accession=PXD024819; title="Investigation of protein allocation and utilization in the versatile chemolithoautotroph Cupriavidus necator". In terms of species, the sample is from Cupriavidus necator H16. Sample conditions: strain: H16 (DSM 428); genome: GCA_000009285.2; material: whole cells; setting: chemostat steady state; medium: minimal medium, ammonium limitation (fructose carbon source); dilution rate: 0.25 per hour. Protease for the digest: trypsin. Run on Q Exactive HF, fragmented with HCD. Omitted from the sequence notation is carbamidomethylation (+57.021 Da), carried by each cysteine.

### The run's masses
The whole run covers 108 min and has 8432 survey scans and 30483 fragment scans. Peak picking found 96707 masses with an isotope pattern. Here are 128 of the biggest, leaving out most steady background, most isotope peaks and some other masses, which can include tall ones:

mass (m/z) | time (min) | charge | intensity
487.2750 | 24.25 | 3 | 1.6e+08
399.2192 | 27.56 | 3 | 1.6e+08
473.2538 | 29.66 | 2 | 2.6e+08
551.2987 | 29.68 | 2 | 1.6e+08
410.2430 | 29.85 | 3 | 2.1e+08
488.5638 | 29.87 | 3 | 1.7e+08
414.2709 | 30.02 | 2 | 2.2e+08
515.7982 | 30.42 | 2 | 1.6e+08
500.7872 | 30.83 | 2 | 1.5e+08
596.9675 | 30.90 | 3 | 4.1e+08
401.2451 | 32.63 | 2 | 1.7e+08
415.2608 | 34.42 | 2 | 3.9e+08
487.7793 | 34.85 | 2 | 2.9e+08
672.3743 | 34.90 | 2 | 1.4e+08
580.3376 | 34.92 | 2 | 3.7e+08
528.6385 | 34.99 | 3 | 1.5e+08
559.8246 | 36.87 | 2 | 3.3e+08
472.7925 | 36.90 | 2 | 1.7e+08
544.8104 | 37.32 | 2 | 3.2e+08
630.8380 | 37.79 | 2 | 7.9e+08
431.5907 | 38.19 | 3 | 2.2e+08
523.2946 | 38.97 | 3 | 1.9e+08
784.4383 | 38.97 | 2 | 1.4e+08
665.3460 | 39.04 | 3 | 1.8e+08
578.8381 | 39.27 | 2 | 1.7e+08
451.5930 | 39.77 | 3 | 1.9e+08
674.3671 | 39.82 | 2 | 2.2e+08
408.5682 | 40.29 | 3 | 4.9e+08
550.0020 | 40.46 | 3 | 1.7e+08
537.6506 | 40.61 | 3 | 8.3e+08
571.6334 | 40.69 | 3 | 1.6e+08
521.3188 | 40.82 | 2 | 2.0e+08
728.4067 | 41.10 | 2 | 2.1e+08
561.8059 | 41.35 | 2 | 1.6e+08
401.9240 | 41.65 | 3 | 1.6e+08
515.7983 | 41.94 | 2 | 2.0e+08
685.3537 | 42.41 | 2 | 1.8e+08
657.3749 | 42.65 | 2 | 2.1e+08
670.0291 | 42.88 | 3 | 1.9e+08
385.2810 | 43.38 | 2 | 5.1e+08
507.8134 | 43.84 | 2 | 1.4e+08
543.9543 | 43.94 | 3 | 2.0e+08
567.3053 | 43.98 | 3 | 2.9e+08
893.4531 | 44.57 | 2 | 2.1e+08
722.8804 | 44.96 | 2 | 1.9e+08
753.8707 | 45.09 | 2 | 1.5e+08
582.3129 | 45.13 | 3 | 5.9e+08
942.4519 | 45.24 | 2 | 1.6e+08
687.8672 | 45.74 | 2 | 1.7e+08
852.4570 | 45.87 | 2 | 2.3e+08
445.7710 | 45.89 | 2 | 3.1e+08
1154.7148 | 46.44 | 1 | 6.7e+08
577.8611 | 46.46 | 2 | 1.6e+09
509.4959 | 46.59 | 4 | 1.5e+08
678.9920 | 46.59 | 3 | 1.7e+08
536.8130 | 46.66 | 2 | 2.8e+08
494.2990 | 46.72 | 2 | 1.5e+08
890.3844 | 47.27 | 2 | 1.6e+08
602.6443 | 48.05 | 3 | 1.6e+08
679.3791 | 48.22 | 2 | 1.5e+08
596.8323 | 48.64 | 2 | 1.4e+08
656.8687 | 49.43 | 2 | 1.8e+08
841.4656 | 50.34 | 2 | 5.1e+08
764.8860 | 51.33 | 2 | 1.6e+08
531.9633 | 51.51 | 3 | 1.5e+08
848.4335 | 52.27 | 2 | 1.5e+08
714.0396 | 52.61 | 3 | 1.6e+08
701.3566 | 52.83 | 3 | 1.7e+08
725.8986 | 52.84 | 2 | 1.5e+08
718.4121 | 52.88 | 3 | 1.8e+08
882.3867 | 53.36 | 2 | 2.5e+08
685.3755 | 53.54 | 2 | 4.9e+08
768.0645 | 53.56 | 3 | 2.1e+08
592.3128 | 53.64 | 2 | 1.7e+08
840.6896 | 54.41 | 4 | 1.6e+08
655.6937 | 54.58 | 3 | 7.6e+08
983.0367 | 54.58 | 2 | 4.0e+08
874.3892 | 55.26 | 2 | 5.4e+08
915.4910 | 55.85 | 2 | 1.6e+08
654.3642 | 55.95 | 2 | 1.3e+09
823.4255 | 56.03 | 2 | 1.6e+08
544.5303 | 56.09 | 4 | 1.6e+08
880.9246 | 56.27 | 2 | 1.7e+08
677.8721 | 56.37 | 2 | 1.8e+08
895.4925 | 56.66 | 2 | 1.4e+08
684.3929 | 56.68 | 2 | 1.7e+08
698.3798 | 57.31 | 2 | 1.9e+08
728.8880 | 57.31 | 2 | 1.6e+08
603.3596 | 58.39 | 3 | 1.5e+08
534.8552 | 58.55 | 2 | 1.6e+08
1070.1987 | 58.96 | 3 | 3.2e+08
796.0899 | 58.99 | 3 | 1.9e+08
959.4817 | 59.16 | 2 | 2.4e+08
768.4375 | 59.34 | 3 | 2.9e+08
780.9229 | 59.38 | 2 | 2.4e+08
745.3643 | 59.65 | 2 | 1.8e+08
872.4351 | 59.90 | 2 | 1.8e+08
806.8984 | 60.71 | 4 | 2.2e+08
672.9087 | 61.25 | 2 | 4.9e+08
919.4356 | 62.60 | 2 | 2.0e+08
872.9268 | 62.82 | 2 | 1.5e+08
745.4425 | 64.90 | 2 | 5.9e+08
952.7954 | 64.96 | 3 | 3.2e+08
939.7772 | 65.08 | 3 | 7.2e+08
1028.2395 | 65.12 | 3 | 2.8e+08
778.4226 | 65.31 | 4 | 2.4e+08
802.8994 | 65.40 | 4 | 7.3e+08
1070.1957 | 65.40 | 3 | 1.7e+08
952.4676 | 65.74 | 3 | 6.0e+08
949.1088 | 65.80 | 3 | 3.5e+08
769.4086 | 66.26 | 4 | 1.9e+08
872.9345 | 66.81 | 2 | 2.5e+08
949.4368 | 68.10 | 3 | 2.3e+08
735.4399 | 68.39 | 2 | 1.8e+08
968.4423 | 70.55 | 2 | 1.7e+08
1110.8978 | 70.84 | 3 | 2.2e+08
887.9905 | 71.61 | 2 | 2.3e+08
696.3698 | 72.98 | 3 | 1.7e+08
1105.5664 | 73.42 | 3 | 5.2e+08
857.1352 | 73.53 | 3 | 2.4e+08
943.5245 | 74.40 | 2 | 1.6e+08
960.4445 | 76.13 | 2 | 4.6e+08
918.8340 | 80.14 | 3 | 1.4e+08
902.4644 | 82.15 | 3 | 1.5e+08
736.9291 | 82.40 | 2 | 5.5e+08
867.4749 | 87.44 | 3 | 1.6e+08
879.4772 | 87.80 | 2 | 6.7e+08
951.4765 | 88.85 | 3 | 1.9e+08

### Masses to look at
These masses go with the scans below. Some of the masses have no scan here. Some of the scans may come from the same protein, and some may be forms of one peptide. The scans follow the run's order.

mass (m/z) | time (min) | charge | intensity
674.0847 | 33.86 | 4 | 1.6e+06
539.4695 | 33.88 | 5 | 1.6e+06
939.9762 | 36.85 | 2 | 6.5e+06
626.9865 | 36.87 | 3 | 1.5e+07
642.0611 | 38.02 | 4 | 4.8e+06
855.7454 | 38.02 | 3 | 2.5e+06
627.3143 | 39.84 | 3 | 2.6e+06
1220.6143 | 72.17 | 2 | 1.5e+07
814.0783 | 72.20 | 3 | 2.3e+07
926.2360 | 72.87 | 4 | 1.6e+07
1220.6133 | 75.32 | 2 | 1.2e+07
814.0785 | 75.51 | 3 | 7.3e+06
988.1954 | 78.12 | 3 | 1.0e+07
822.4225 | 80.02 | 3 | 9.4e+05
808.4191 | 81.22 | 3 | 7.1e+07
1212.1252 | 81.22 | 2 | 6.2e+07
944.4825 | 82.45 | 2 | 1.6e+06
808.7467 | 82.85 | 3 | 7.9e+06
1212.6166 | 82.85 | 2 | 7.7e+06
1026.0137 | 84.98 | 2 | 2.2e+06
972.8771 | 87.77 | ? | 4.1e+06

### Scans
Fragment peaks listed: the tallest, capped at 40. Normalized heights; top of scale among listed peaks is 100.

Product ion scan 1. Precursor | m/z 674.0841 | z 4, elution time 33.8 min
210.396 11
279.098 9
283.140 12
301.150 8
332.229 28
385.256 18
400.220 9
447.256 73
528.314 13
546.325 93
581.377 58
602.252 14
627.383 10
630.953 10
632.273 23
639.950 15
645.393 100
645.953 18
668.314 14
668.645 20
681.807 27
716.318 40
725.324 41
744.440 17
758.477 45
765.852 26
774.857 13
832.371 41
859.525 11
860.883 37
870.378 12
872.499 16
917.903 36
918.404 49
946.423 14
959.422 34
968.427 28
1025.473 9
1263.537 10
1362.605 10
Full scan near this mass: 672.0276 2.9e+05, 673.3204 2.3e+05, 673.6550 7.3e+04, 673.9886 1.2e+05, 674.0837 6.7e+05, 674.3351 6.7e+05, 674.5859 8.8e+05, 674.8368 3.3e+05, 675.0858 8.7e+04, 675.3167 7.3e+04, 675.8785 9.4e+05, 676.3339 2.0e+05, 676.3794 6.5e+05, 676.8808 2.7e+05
Peak annotations: 645.393 [y6] | 546.325 [y5] | 447.256 [y4] | 918.404 [b17++ M+1] | 758.477 [y7] | 832.371 [b15++] | 725.324 [b13++] | 716.318 [b13-H2O++] | 860.883 [b16++] | 917.903 [b17++] | 959.422 [b18-H2O++] | 968.427 [b18++] | 332.229 [y3] | 681.807 [b12++] | 765.852 [b14-H2O++] | 632.273 [b11++] | 645.953 [b18+++] | 602.252 [b5] | 774.857 [b14++] | 859.525 [y8] | 1362.605 [b12] | 1263.537 [b11] | 400.220 [int VN[Deamidated]GK] | 279.098 [b2] | 301.150 [int N[Deamidated]GK]
Matches:
1. YDSVHGRFDGEVSVDGNTLVVN[Deamidated]GKK | likely

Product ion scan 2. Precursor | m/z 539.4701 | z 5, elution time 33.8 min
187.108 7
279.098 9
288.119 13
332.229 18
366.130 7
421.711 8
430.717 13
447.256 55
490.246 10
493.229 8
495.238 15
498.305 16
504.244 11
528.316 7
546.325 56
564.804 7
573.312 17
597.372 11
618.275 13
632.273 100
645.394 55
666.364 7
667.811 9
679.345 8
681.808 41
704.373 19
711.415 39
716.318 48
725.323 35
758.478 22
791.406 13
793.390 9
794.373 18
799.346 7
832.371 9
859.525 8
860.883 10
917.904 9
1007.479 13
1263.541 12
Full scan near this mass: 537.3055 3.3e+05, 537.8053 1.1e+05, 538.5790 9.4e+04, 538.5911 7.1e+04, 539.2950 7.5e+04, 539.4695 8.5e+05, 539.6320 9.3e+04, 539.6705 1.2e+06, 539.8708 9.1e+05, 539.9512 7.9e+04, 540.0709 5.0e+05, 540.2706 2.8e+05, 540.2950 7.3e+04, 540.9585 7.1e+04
Peak annotations: 632.273 [b11++] | 546.325 [y5] | 645.394 [y6] | 447.256 [y4] | 716.318 [b13-H2O++] | 681.808 [b12++] | 725.323 [b13++] | 758.478 [y7] | 332.229 [y3] | 573.312 [y11++] | 1263.541 [b11] | 860.883 [b16++] | 917.904 [b17++] | 279.098 [b2] | 832.371 [b15++] | 859.525 [y8] | 366.130 [b3] | 564.804 [y11-NH3++] | 666.364 [y13++] | 187.108 [int SV]
Matches:
1. YDSVHGRFDGEVSVDGNTLVVN[Deamidated]GKK | confident

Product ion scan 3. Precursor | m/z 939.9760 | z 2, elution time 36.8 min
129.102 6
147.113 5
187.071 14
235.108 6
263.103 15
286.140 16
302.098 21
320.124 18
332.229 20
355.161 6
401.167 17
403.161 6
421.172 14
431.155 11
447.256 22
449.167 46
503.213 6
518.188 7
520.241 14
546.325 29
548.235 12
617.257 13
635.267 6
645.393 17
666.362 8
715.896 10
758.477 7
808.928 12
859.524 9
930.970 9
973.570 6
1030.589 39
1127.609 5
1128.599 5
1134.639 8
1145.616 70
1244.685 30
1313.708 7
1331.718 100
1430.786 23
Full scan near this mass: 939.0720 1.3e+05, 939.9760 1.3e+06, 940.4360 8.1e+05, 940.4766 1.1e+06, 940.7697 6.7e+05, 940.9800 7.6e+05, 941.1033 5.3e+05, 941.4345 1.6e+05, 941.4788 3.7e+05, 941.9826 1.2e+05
Compared with scan 2, this peptide measures about 814.38 Da lighter. The peaks in common include scan 2's y3, y4, y5, y6, y7, y8 and y13++. Shifted by that mass: that scan's b11 to 449.167 (b4 here).
Peak annotations: 1331.718 [y13] | 1145.616 [y11] | 449.167 [b4] | 1030.589 [y10] | 1244.685 [y12] | 546.325 [y5] | 1430.786 [y14] | 447.256 [y4] | 302.098 [int DGE] | 332.229 [y3] | 320.124 [b3] | 401.167 [int DGEV] | 645.393 [y6] | 286.140 [int GEV] | 263.103 [b2] | 421.172 [a4] | 520.241 [a5] | 187.071 [int GE] | 617.257 [b6-H2O] | 548.235 [b5] | 808.928 [y16++] | 431.155 [b4-H2O] | 715.896 [y14++] | 859.524 [y8] | 930.970 [precursor-H2O++] | 666.362 [y13++] | 1313.708 [y13-H2O] | 758.477 [y7] | 635.267 [b6] | 129.102 [y1-H2O] | 973.570 [y9] | 235.108 [a2] | 1128.599 [y11-NH3] | 147.113 [y1] | 1127.609 [y11-H2O]
Matches:
1. FDGEVSVDGNTLVVN[Deamidated]GKK | confident

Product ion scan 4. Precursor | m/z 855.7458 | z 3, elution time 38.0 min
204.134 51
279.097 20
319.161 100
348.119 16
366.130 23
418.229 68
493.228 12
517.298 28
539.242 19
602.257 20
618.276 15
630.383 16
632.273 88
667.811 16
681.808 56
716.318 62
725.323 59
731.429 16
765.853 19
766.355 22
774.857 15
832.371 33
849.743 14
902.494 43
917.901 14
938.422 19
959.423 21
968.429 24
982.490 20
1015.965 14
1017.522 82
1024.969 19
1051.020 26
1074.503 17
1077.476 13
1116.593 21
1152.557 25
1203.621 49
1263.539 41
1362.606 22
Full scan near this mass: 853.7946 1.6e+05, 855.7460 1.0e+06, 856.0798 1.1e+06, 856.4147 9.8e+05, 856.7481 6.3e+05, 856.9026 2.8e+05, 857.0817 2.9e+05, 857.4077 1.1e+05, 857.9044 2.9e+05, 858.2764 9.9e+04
Against scan 2, the neutral mass is about 128.10 Da lighter. The peaks in common include scan 2's b2, b3, b11, b11++, b12++, b13++, b15++ and b17++. Shifted by that mass: scan 2's y3 to 204.134 (y2 here), y4 to 319.161 (y3 here), y5 to 418.229 (y4 here), y6 to 517.298 (y5 here), y7 to 630.383 (y6 here).
Peak annotations: 319.161 [y3] | 632.273 [b11++] | 1017.522 [y10] | 418.229 [y4] | 716.318 [b13-H2O++] | 725.323 [b13++] | 681.808 [b12++] | 204.134 [y2] | 1203.621 [y12] | 902.494 [y9] | 1263.539 [b11] | 832.371 [b15++] | 517.298 [y5] | 1051.020 [y20++] | 968.429 [b18++] | 366.130 [b3] | 1362.606 [b12] | 766.355 [b14-H2O++ M+1] | 959.423 [b18-H2O++] | 1116.593 [y11] | 982.490 [y19++] | 279.097 [b2] | 602.257 [b5] | 539.242 [b9++] | 765.853 [b14-H2O++] | 1024.969 [b19++] | 1074.503 [b20++] | 348.119 [b3-H2O] | 630.383 [y6] | 731.429 [y7] | 774.857 [b14++] | 849.743 [precursor-H2O+++] | 1015.965 [b19-H2O++] | 917.901 [b17++] | 1077.476 [b9]
Matches:
1. YDSVHGRFDGEVSVDGNTLVVN[Deamidated]GK | confident

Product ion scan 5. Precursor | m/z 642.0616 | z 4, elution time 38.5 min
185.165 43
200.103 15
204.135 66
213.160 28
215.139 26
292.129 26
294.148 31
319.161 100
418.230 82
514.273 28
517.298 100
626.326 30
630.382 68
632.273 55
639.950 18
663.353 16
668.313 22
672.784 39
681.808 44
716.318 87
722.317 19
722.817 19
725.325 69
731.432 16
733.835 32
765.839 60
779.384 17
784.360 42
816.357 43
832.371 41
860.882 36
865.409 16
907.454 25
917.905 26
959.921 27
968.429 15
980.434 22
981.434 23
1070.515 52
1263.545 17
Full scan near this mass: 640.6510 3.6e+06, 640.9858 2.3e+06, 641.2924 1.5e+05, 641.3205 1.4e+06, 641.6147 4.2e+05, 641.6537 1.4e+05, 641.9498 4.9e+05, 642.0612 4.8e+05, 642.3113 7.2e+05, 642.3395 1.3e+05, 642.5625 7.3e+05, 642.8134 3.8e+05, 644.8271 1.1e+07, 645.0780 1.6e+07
Same neutral mass as scan 4, at another charge and at about the same time. Shared peaks include scan 4's b17++, b18++, y2, y3, y4, y5, y6 and y7.
Peak annotations: 319.161 [y3] | 517.298 [y5] | 716.318 [b13-H2O++] | 418.230 [y4] | 725.325 [b13++] | 630.382 [y6] | 204.135 [y2] | 632.273 [b11++] | 681.808 [b12++] | 185.165 [int LV-CO] | 832.371 [b15++] | 860.882 [b16++] | 213.160 [int LV] | 959.921 [b18-NH3++] | 917.905 [b17++] | 215.139 [int TL] | 1263.545 [b11] | 731.432 [y7] | 968.429 [b18++]
Matches:
1. YDSVHGRFDGEVSVDGNTLVVN[Deamidated]GK | probable

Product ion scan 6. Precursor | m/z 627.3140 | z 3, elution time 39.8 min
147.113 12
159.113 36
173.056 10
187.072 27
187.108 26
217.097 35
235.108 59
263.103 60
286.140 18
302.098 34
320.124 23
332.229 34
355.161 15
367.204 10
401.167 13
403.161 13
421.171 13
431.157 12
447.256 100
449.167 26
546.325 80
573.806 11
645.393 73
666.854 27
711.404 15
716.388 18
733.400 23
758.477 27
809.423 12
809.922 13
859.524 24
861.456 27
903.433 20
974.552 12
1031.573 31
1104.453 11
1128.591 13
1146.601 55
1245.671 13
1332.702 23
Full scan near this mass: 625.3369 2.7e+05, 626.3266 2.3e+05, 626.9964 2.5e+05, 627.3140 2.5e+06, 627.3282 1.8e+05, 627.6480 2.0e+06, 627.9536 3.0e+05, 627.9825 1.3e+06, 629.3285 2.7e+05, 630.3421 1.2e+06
Relative to scan 3, the neutral mass is about 0.98 Da heavier. Recurring here: scan 3's b4, y1, y3, y4, y5, y6, y7 and y8. Moved by the same mass: that scan's y9 to 974.552, y10 to 1031.573, y11 to 1146.601, y12 to 1245.671, y13 to 1332.702.
Peak annotations: 447.256 [y4] | 546.325 [y5] | 645.393 [y6] | 263.103 [b2] | 235.108 [a2] | 1146.601 [y11] | 159.113 [int VS-CO] | 332.229 [y3] | 302.098 [int DGE] | 1031.573 [y10] | 187.072 [int GE] | 758.477 [y7] | 666.854 [y13++] | 187.108 [int VS] | 449.167 [b4] | 859.524 [y8] | 320.124 [b3] | 1332.702 [y13] | 716.388 [y14++] | 286.140 [int GEV] | 1245.671 [y12] | 1128.591 [y11-H2O] | 421.171 [a4] | 401.167 [int DGEV] | 809.922 [y16++ M+1] | 431.157 [b4-H2O] | 147.113 [y1] | 809.423 [y16++] | 974.552 [y9] | 1104.453 [b11-H2O] | 573.806 [y11++] | 173.056 [int DG]
Matches:
1. FDGEVSVDGN[Deamidated]TLVVN[Deamidated]GKK | confident

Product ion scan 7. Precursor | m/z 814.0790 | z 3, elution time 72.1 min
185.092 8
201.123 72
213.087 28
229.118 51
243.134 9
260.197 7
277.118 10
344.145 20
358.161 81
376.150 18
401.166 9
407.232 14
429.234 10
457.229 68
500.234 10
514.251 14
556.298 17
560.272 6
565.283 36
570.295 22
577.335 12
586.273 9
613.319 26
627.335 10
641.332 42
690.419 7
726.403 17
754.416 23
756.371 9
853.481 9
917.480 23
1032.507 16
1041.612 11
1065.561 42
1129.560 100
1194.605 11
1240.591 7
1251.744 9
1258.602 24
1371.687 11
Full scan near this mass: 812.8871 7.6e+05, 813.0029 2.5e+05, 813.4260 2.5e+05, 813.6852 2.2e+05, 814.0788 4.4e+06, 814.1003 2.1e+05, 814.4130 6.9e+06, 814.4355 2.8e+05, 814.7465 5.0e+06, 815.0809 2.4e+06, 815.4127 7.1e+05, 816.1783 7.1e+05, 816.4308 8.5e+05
Peak annotations: 1129.560 [y9] | 358.161 [b3] | 201.123 [a2] | 457.229 [b4] | 229.118 [b2] | 1065.561 [y9-CH4SO] | 641.332 [y5] | 565.283 [y9++] | 213.087 [int PD] | 613.319 [b6] | 1258.602 [y10] | 917.480 [y7] | 754.416 [y6] | 570.295 [y4] | 344.145 [int IN[Deamidated]D] | 376.150 [int PDY] | 726.403 [b7] | 556.298 [b5] | 1032.507 [y8] | 407.232 [y3] | 577.335 [y5-CH4SO] | 1194.605 [y10-CH4SO] | 1371.687 [y11] | 429.234 [a4] | 243.134 [int IE] | 401.166 [int GIN[Deamidated]D] | 853.481 [y7-CH4SO] | 185.092 [int PD-CO] | 690.419 [y6-CH4SO] | 260.197 [y2] | 1240.591 [y10-H2O] | 560.272 [int PDYLA]
Matches:
1. DIEVVGIN[Deamidated]DLLEPDYLAYM[Oxidation]LK | probable

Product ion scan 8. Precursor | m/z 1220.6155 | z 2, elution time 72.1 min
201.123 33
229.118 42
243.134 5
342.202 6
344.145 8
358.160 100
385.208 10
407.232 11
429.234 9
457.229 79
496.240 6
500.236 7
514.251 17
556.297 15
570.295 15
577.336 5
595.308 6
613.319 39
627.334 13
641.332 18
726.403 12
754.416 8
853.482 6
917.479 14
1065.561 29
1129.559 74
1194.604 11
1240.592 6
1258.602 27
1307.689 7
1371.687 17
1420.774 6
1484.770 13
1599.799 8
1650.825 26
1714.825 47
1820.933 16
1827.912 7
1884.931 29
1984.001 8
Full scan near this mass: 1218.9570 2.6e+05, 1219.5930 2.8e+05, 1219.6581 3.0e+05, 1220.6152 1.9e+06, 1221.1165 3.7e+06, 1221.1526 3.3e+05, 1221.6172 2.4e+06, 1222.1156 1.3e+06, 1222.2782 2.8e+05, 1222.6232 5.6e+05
The same neutral mass as scan 7, at another charge and at about the same time. The peaks in common include that scan's y3, y4, y5, y6, y7, y9, y10 and y11.
Peak annotations: 358.160 [b3] | 457.229 [b4] | 1129.559 [y9] | 1714.825 [y14] | 229.118 [b2] | 613.319 [b6] | 201.123 [a2] | 1065.561 [y9-CH4SO] | 1884.931 [y16] | 1258.602 [y10] | 1650.825 [y14-CH4SO] | 641.332 [y5] | 1371.687 [y11] | 1820.933 [y16-CH4SO] | 556.297 [b5] | 570.295 [y4] | 917.479 [y7] | 1484.770 [y12] | 726.403 [b7] | 407.232 [y3] | 1194.604 [y10-CH4SO] | 385.208 [int EVVG] | 429.234 [a4] | 754.416 [y6] | 1984.001 [y17] | 344.145 [int IN[Deamidated]D] | 1599.799 [y13] | 1307.689 [y11-CH4SO] | 1827.912 [y15] | 342.202 [int IEV] | 1420.774 [y12-CH4SO] | 1240.592 [y10-H2O] | 595.308 [b6-H2O] | 853.482 [y7-CH4SO] | 243.134 [int IE] | 577.336 [y5-CH4SO]
Matches:
1. DIEVVGIN[Deamidated]DLLEPDYLAYM[Oxidation]LK | confident

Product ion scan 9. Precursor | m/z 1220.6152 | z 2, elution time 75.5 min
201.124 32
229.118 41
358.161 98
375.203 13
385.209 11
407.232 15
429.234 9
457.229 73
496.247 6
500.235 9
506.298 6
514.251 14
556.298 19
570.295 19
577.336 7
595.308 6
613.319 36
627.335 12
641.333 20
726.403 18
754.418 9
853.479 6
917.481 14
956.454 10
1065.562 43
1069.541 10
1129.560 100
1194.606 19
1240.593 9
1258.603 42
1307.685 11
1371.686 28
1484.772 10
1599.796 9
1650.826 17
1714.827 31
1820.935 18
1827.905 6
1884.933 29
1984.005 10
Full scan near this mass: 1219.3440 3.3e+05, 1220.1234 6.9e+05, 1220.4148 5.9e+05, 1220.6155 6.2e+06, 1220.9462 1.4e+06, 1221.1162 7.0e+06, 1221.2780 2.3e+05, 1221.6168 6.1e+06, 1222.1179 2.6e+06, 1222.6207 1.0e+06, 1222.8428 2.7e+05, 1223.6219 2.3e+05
Same precursor as scan 8, but 3 min later. Shared peaks include that scan's y10, y11, y12, y13, y14, y15, y16 and y17.
Peak annotations: 1129.560 [y9] | 358.161 [b3] | 457.229 [b4] | 1065.562 [y9-CH4SO] | 1258.603 [y10] | 229.118 [b2] | 613.319 [b6] | 201.124 [a2] | 1714.827 [y14] | 1884.933 [y16] | 1371.686 [y11] | 641.333 [y5] | 1194.606 [y10-CH4SO] | 556.298 [b5] | 570.295 [y4] | 726.403 [b7] | 1820.935 [y16-CH4SO] | 1650.826 [y14-CH4SO] | 407.232 [y3] | 917.481 [y7] | 385.209 [int EVVG] | 1307.685 [y11-CH4SO] | 1484.772 [y12] | 1069.541 [b10] | 1984.005 [y17] | 956.454 [b9] | 1240.593 [y10-H2O] | 1599.796 [y13] | 754.418 [y6] | 429.234 [a4] | 577.336 [y5-CH4SO] | 853.479 [y7-CH4SO] | 506.298 [y4-CH4SO] | 1827.905 [y15] | 595.308 [b6-H2O]
Matches:
1. DIEVVGIN[Deamidated]DLLEPDYLAYM[Oxidation]LK | confident

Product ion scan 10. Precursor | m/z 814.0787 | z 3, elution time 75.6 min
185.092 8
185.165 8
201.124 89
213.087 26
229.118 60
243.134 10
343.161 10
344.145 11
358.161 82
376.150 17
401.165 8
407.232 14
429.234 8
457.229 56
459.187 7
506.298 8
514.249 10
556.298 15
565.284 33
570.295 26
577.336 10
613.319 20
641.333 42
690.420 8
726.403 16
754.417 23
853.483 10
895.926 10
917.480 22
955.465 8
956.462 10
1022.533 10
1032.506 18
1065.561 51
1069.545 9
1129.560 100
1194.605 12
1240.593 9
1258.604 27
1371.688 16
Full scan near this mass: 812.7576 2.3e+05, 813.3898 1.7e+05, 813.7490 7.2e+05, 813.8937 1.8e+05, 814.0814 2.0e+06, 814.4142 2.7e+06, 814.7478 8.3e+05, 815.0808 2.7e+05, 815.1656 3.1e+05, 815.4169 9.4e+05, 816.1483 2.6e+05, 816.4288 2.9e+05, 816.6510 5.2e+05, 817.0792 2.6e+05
Same precursor as scan 7, but 3 min later. Shared peaks include scan 7's y5, y6, y7, y8, y9, y9++, y10 and y11.
Peak annotations: 1129.560 [y9] | 201.124 [a2] | 358.161 [b3] | 229.118 [b2] | 457.229 [b4] | 1065.561 [y9-CH4SO] | 641.333 [y5] | 565.284 [y9++] | 1258.604 [y10] | 570.295 [y4] | 213.087 [int PD] | 754.417 [y6] | 917.480 [y7] | 613.319 [b6] | 1032.506 [y8] | 376.150 [int PDY] | 726.403 [b7] | 1371.688 [y11] | 556.298 [b5] | 407.232 [y3] | 1194.605 [y10-CH4SO] | 344.145 [int IN[Deamidated]D] | 243.134 [int IE] | 577.336 [y5-CH4SO] | 956.462 [b9] | 853.483 [y7-CH4SO] | 1069.545 [b10] | 1240.593 [y10-H2O] | 429.234 [a4] | 185.092 [int PD-CO] | 506.298 [y4-CH4SO] | 690.420 [y6-CH4SO] | 401.165 [int GIN[Deamidated]D]
Matches:
1. DIEVVGIN[Deamidated]DLLEPDYLAYM[Oxidation]LK | probable

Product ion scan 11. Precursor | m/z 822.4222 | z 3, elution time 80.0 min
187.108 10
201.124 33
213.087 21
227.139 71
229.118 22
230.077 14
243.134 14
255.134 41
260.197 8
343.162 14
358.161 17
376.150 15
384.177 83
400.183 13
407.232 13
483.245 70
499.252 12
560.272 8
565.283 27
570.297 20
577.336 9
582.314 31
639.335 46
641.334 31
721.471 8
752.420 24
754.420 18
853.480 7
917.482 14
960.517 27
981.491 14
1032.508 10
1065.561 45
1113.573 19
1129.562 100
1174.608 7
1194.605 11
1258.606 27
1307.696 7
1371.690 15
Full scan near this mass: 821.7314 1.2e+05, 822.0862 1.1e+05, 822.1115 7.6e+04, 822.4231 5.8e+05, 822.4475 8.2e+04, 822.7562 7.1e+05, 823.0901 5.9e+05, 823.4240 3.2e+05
Compared with scan 8, the neutral mass is about 25.03 Da heavier. Recurring here: scan 8's y3, y4, y5, y6, y7, y9, y10 and y11.
Peak annotations: 1129.562 [y9] | 384.177 [b3] | 227.139 [a2] | 483.245 [b4] | 639.335 [b6] | 1065.561 [y9-CH4SO] | 255.134 [b2] | 201.124 [int EV-CO] | 582.314 [b5] | 641.334 [y5] | 565.283 [y9++] | 1258.606 [y10] | 752.420 [b7] | 229.118 [int EV] | 213.087 [int PD] | 570.297 [y4] | 754.420 [y6] | 1371.690 [y11] | 376.150 [int PDY] | 981.491 [b9] | 243.134 [int IE] | 917.482 [y7] | 343.162 [int IND] | 230.077 [int ND] | 400.183 [int GIND] | 407.232 [y3] | 1194.605 [y10-CH4SO] | 1032.508 [y8] | 577.336 [y5-CH4SO] | 260.197 [y2] | 560.272 [int PDYLA] | 1307.696 [y11-CH4SO] | 853.480 [y7-CH4SO]
Matches:
1. [Delta:H(2)C(2)]-DIEVVGINDLLEPDYLAYM[Oxidation]LK | probable

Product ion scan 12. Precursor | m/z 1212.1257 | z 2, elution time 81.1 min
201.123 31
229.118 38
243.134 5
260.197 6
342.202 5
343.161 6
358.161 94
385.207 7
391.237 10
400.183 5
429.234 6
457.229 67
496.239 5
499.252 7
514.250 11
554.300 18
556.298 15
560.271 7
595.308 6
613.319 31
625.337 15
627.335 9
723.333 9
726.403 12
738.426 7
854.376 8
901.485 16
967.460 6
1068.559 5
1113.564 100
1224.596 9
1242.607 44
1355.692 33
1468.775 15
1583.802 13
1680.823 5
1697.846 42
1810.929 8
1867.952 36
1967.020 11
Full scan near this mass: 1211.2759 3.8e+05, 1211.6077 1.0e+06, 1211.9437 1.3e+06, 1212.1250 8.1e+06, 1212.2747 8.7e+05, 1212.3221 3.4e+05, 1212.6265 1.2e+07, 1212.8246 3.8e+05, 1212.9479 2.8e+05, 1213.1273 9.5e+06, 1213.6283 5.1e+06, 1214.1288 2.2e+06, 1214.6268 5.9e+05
Against scan 10, the neutral mass is about 16.98 Da lighter. The peaks in common include that scan's b2, b3, b4, b5, b6 and b7.
Peak annotations: 1113.564 [y9] | 358.161 [b3] | 457.229 [b4] | 1242.607 [y10] | 1697.846 [y14] | 229.118 [b2] | 1867.952 [y16] | 1355.692 [y11] | 201.123 [a2] | 613.319 [b6] | 554.300 [y4] | 901.485 [y7] | 625.337 [y5] | 1468.775 [y12] | 556.298 [b5] | 1583.802 [y13] | 726.403 [b7] | 1967.020 [y17] | 391.237 [y3] | 723.333 [int PDYLAY] | 1224.596 [y10-H2O] | 1810.929 [y15] | 385.207 [int EVVG] | 560.271 [int PDYLA] | 738.426 [y6] | 260.197 [y2] | 429.234 [a4] | 595.308 [b6-H2O] | 343.161 [int IND] | 1068.559 [b10] | 342.202 [int IEV] | 400.183 [int GIND] | 243.134 [int IE] | 1680.823 [y14-NH3]
Matches:
1. DIEVVGINDLLEPDYLAYMLK | confident

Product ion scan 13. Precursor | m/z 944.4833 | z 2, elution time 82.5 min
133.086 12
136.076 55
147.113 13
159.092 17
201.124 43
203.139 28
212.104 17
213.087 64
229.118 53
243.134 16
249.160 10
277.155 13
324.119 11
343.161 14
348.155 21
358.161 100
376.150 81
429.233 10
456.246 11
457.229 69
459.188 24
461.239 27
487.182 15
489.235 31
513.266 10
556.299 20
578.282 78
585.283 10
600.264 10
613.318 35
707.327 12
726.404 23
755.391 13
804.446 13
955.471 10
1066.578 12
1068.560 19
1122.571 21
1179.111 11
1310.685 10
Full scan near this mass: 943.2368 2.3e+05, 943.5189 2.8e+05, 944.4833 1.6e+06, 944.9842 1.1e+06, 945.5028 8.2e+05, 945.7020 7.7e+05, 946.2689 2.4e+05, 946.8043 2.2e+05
Compared with scan 12, this peptide measures about 535.28 Da lighter. Recurring here: that scan's b2, b3, b4, b5, b6, b7 and b10. Moved by the same mass: that scan's y6 to 203.139 (y2 here), y9 to 578.282 (y5 here), y10 to 707.327 (y6 here).
Peak annotations: 358.161 [b3] | 376.150 [int PDY] | 578.282 [y5] | 457.229 [b4] | 213.087 [int PD] | 136.076 [imm. Y] | 229.118 [b2] | 201.124 [a2] | 613.318 [b6] | 489.235 [int PDYL] | 203.139 [y2] | 726.404 [b7] | 556.299 [b5] | 1068.560 [b10] | 243.134 [int IE] | 343.161 [int IND] | 277.155 [int YL] | 707.327 [y6] | 456.246 [int INDL] | 429.233 [a4] | 249.160 [int YL-CO] | 1310.685 [b12] | 955.471 [b9]
Matches:
1. DIEVVGINDLLEPDYLA | confident

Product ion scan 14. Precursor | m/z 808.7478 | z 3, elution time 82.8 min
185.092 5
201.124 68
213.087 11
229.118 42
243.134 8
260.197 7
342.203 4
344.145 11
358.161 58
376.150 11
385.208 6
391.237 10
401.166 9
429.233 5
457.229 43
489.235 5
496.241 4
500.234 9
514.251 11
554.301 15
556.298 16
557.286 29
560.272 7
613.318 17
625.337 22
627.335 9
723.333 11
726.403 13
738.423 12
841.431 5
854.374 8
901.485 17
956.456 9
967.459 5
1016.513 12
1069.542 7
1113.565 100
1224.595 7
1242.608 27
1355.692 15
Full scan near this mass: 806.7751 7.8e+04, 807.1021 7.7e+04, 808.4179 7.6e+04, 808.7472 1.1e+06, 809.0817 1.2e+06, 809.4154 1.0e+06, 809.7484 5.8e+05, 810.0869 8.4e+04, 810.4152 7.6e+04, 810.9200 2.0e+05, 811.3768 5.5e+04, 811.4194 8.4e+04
Against scan 12, this peptide measures about 0.98 Da heavier. The peaks in common include that scan's y3, y4, y5, y6, y7, y9, y10 and y11. Moved by the same mass: that scan's b10 to 1069.542.
Peak annotations: 1113.565 [y9] | 201.124 [a2] | 358.161 [b3] | 457.229 [b4] | 229.118 [b2] | 557.286 [y9++] | 1242.608 [y10] | 625.337 [y5] | 901.485 [y7] | 613.318 [b6] | 556.298 [b5] | 554.301 [y4] | 1355.692 [y11] | 726.403 [b7] | 1016.513 [y8] | 738.423 [y6] | 213.087 [int PD] | 376.150 [int PDY] | 344.145 [int IN[Deamidated]D] | 723.333 [int PDYLAY] | 391.237 [y3] | 401.166 [int GIN[Deamidated]D] | 956.456 [b9] | 243.134 [int IE] | 560.272 [int PDYLA] | 260.197 [y2] | 1069.542 [b10] | 1224.595 [y10-H2O] | 385.208 [int EVVG] | 841.431 [b8] | 185.092 [int PD-CO] | 429.233 [a4] | 489.235 [int PDYL] | 342.203 [int IEV]
Matches:
1. DIEVVGIN[Deamidated]DLLEPDYLAYMLK | confident

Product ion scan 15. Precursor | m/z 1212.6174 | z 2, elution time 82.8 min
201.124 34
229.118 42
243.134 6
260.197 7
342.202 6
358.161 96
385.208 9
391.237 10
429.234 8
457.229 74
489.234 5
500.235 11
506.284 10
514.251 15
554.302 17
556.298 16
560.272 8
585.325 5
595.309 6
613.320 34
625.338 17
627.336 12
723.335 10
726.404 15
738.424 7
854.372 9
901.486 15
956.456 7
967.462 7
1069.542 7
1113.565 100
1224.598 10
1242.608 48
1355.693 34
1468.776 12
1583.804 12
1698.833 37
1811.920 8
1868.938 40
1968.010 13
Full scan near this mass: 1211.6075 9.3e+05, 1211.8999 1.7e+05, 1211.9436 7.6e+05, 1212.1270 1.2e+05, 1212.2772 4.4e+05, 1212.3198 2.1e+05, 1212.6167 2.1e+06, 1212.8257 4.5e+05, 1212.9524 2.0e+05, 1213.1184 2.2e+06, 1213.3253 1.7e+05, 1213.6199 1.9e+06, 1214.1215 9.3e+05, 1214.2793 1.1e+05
The same neutral mass as scan 14, in a different charge state and at about the same time. The peaks in common include scan 14's y3, y4, y5, y6, y7, y9, y10 and y11.
Peak annotations: 1113.565 [y9] | 358.161 [b3] | 457.229 [b4] | 1242.608 [y10] | 229.118 [b2] | 1868.938 [y16] | 1698.833 [y14] | 1355.693 [y11] | 613.320 [b6] | 201.124 [a2] | 554.302 [y4] | 625.338 [y5] | 556.298 [b5] | 901.486 [y7] | 726.404 [b7] | 1968.010 [y17] | 1583.804 [y13] | 1468.776 [y12] | 391.237 [y3] | 723.335 [int PDYLAY] | 1224.598 [y10-H2O] | 385.208 [int EVVG] | 560.272 [int PDYLA] | 429.234 [a4] | 1811.920 [y15] | 260.197 [y2] | 1069.542 [b10] | 956.456 [b9] | 738.424 [y6] | 342.202 [int IEV] | 595.309 [b6-H2O] | 243.134 [int IE] | 489.234 [int PDYL] | 585.325 [a6]
Matches:
1. DIEVVGIN[Deamidated]DLLEPDYLAYMLK | confident

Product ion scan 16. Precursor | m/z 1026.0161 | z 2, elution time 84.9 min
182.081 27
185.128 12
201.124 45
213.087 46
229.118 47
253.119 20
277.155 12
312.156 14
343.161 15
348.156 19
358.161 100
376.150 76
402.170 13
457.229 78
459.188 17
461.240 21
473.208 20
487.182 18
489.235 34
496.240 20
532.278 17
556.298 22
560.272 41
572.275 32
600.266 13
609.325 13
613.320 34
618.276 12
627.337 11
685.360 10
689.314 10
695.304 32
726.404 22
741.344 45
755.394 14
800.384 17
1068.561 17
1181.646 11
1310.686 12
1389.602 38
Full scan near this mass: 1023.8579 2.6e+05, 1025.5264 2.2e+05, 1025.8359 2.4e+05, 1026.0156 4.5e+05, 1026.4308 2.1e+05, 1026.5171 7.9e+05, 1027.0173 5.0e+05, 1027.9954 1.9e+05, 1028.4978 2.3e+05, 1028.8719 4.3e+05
Against scan 13, this peptide measures about 163.07 Da heavier. Recurring here: that scan's b2, b3, b4, b5, b6, b7, b10 and b12. Shifted by that mass: that scan's y5 to 741.344 (y6 here).
Peak annotations: 358.161 [b3] | 457.229 [b4] | 376.150 [int PDY] | 229.118 [b2] | 213.087 [int PD] | 201.124 [a2] | 741.344 [y6] | 560.272 [int PDYLA] | 489.235 [int PDYL] | 613.320 [b6] | 182.081 [y1] | 556.298 [b5] | 726.404 [b7] | 253.119 [y2] | 1068.561 [b10] | 343.161 [int IND] | 277.155 [int YL] | 185.128 [int LA] | 1310.686 [b12] | 1181.646 [b11]
Matches:
1. DIEVVGINDLLEPDYLAY | confident

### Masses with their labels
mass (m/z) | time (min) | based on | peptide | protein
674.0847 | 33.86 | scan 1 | YDSVHGRFDGEVSVDGNTLVVN[Deamidated]GKK (uncertain) | gapA, if the peptide is right
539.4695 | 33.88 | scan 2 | YDSVHGRFDGEVSVDGNTLVVN[Deamidated]GKK | gapA
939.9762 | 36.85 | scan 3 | FDGEVSVDGNTLVVN[Deamidated]GKK | gapA
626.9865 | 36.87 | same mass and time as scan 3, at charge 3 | FDGEVSVDGNTLVVN[Deamidated]GKK | gapA
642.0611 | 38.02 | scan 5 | YDSVHGRFDGEVSVDGNTLVVN[Deamidated]GK | gapA
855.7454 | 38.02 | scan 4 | YDSVHGRFDGEVSVDGNTLVVN[Deamidated]GK | gapA
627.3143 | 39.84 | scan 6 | FDGEVSVDGN[Deamidated]TLVVN[Deamidated]GKK | gapA
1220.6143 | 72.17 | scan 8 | DIEVVGIN[Deamidated]DLLEPDYLAYM[Oxidation]LK | gapA
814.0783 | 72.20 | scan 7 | DIEVVGIN[Deamidated]DLLEPDYLAYM[Oxidation]LK | gapA
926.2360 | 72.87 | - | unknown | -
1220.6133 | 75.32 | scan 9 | DIEVVGIN[Deamidated]DLLEPDYLAYM[Oxidation]LK | gapA
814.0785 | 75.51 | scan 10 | DIEVVGIN[Deamidated]DLLEPDYLAYM[Oxidation]LK | gapA
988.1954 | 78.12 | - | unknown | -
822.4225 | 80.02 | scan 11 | [Delta:H(2)C(2)]-DIEVVGINDLLEPDYLAYM[Oxidation]LK | gapA
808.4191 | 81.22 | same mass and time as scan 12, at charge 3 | DIEVVGINDLLEPDYLAYMLK | gapA
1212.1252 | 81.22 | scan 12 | DIEVVGINDLLEPDYLAYMLK | gapA
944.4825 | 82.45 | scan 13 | DIEVVGINDLLEPDYLA | gapA
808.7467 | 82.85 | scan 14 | DIEVVGIN[Deamidated]DLLEPDYLAYMLK | gapA
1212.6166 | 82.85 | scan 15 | DIEVVGIN[Deamidated]DLLEPDYLAYMLK | gapA
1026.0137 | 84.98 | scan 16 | DIEVVGINDLLEPDYLAY | gapA
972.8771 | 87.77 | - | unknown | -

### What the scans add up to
- Scans 2, 3, 4, 5, 6, 7, 8, 9, 10, 11, 12, 13, 14, 15 and 16: 6 peptides of Glyceraldehyde-3-phosphate dehydrogenase (gapA, Q0K700). These scans cover residues 27-72 of its 332 residues. Scan 1 may belong here too.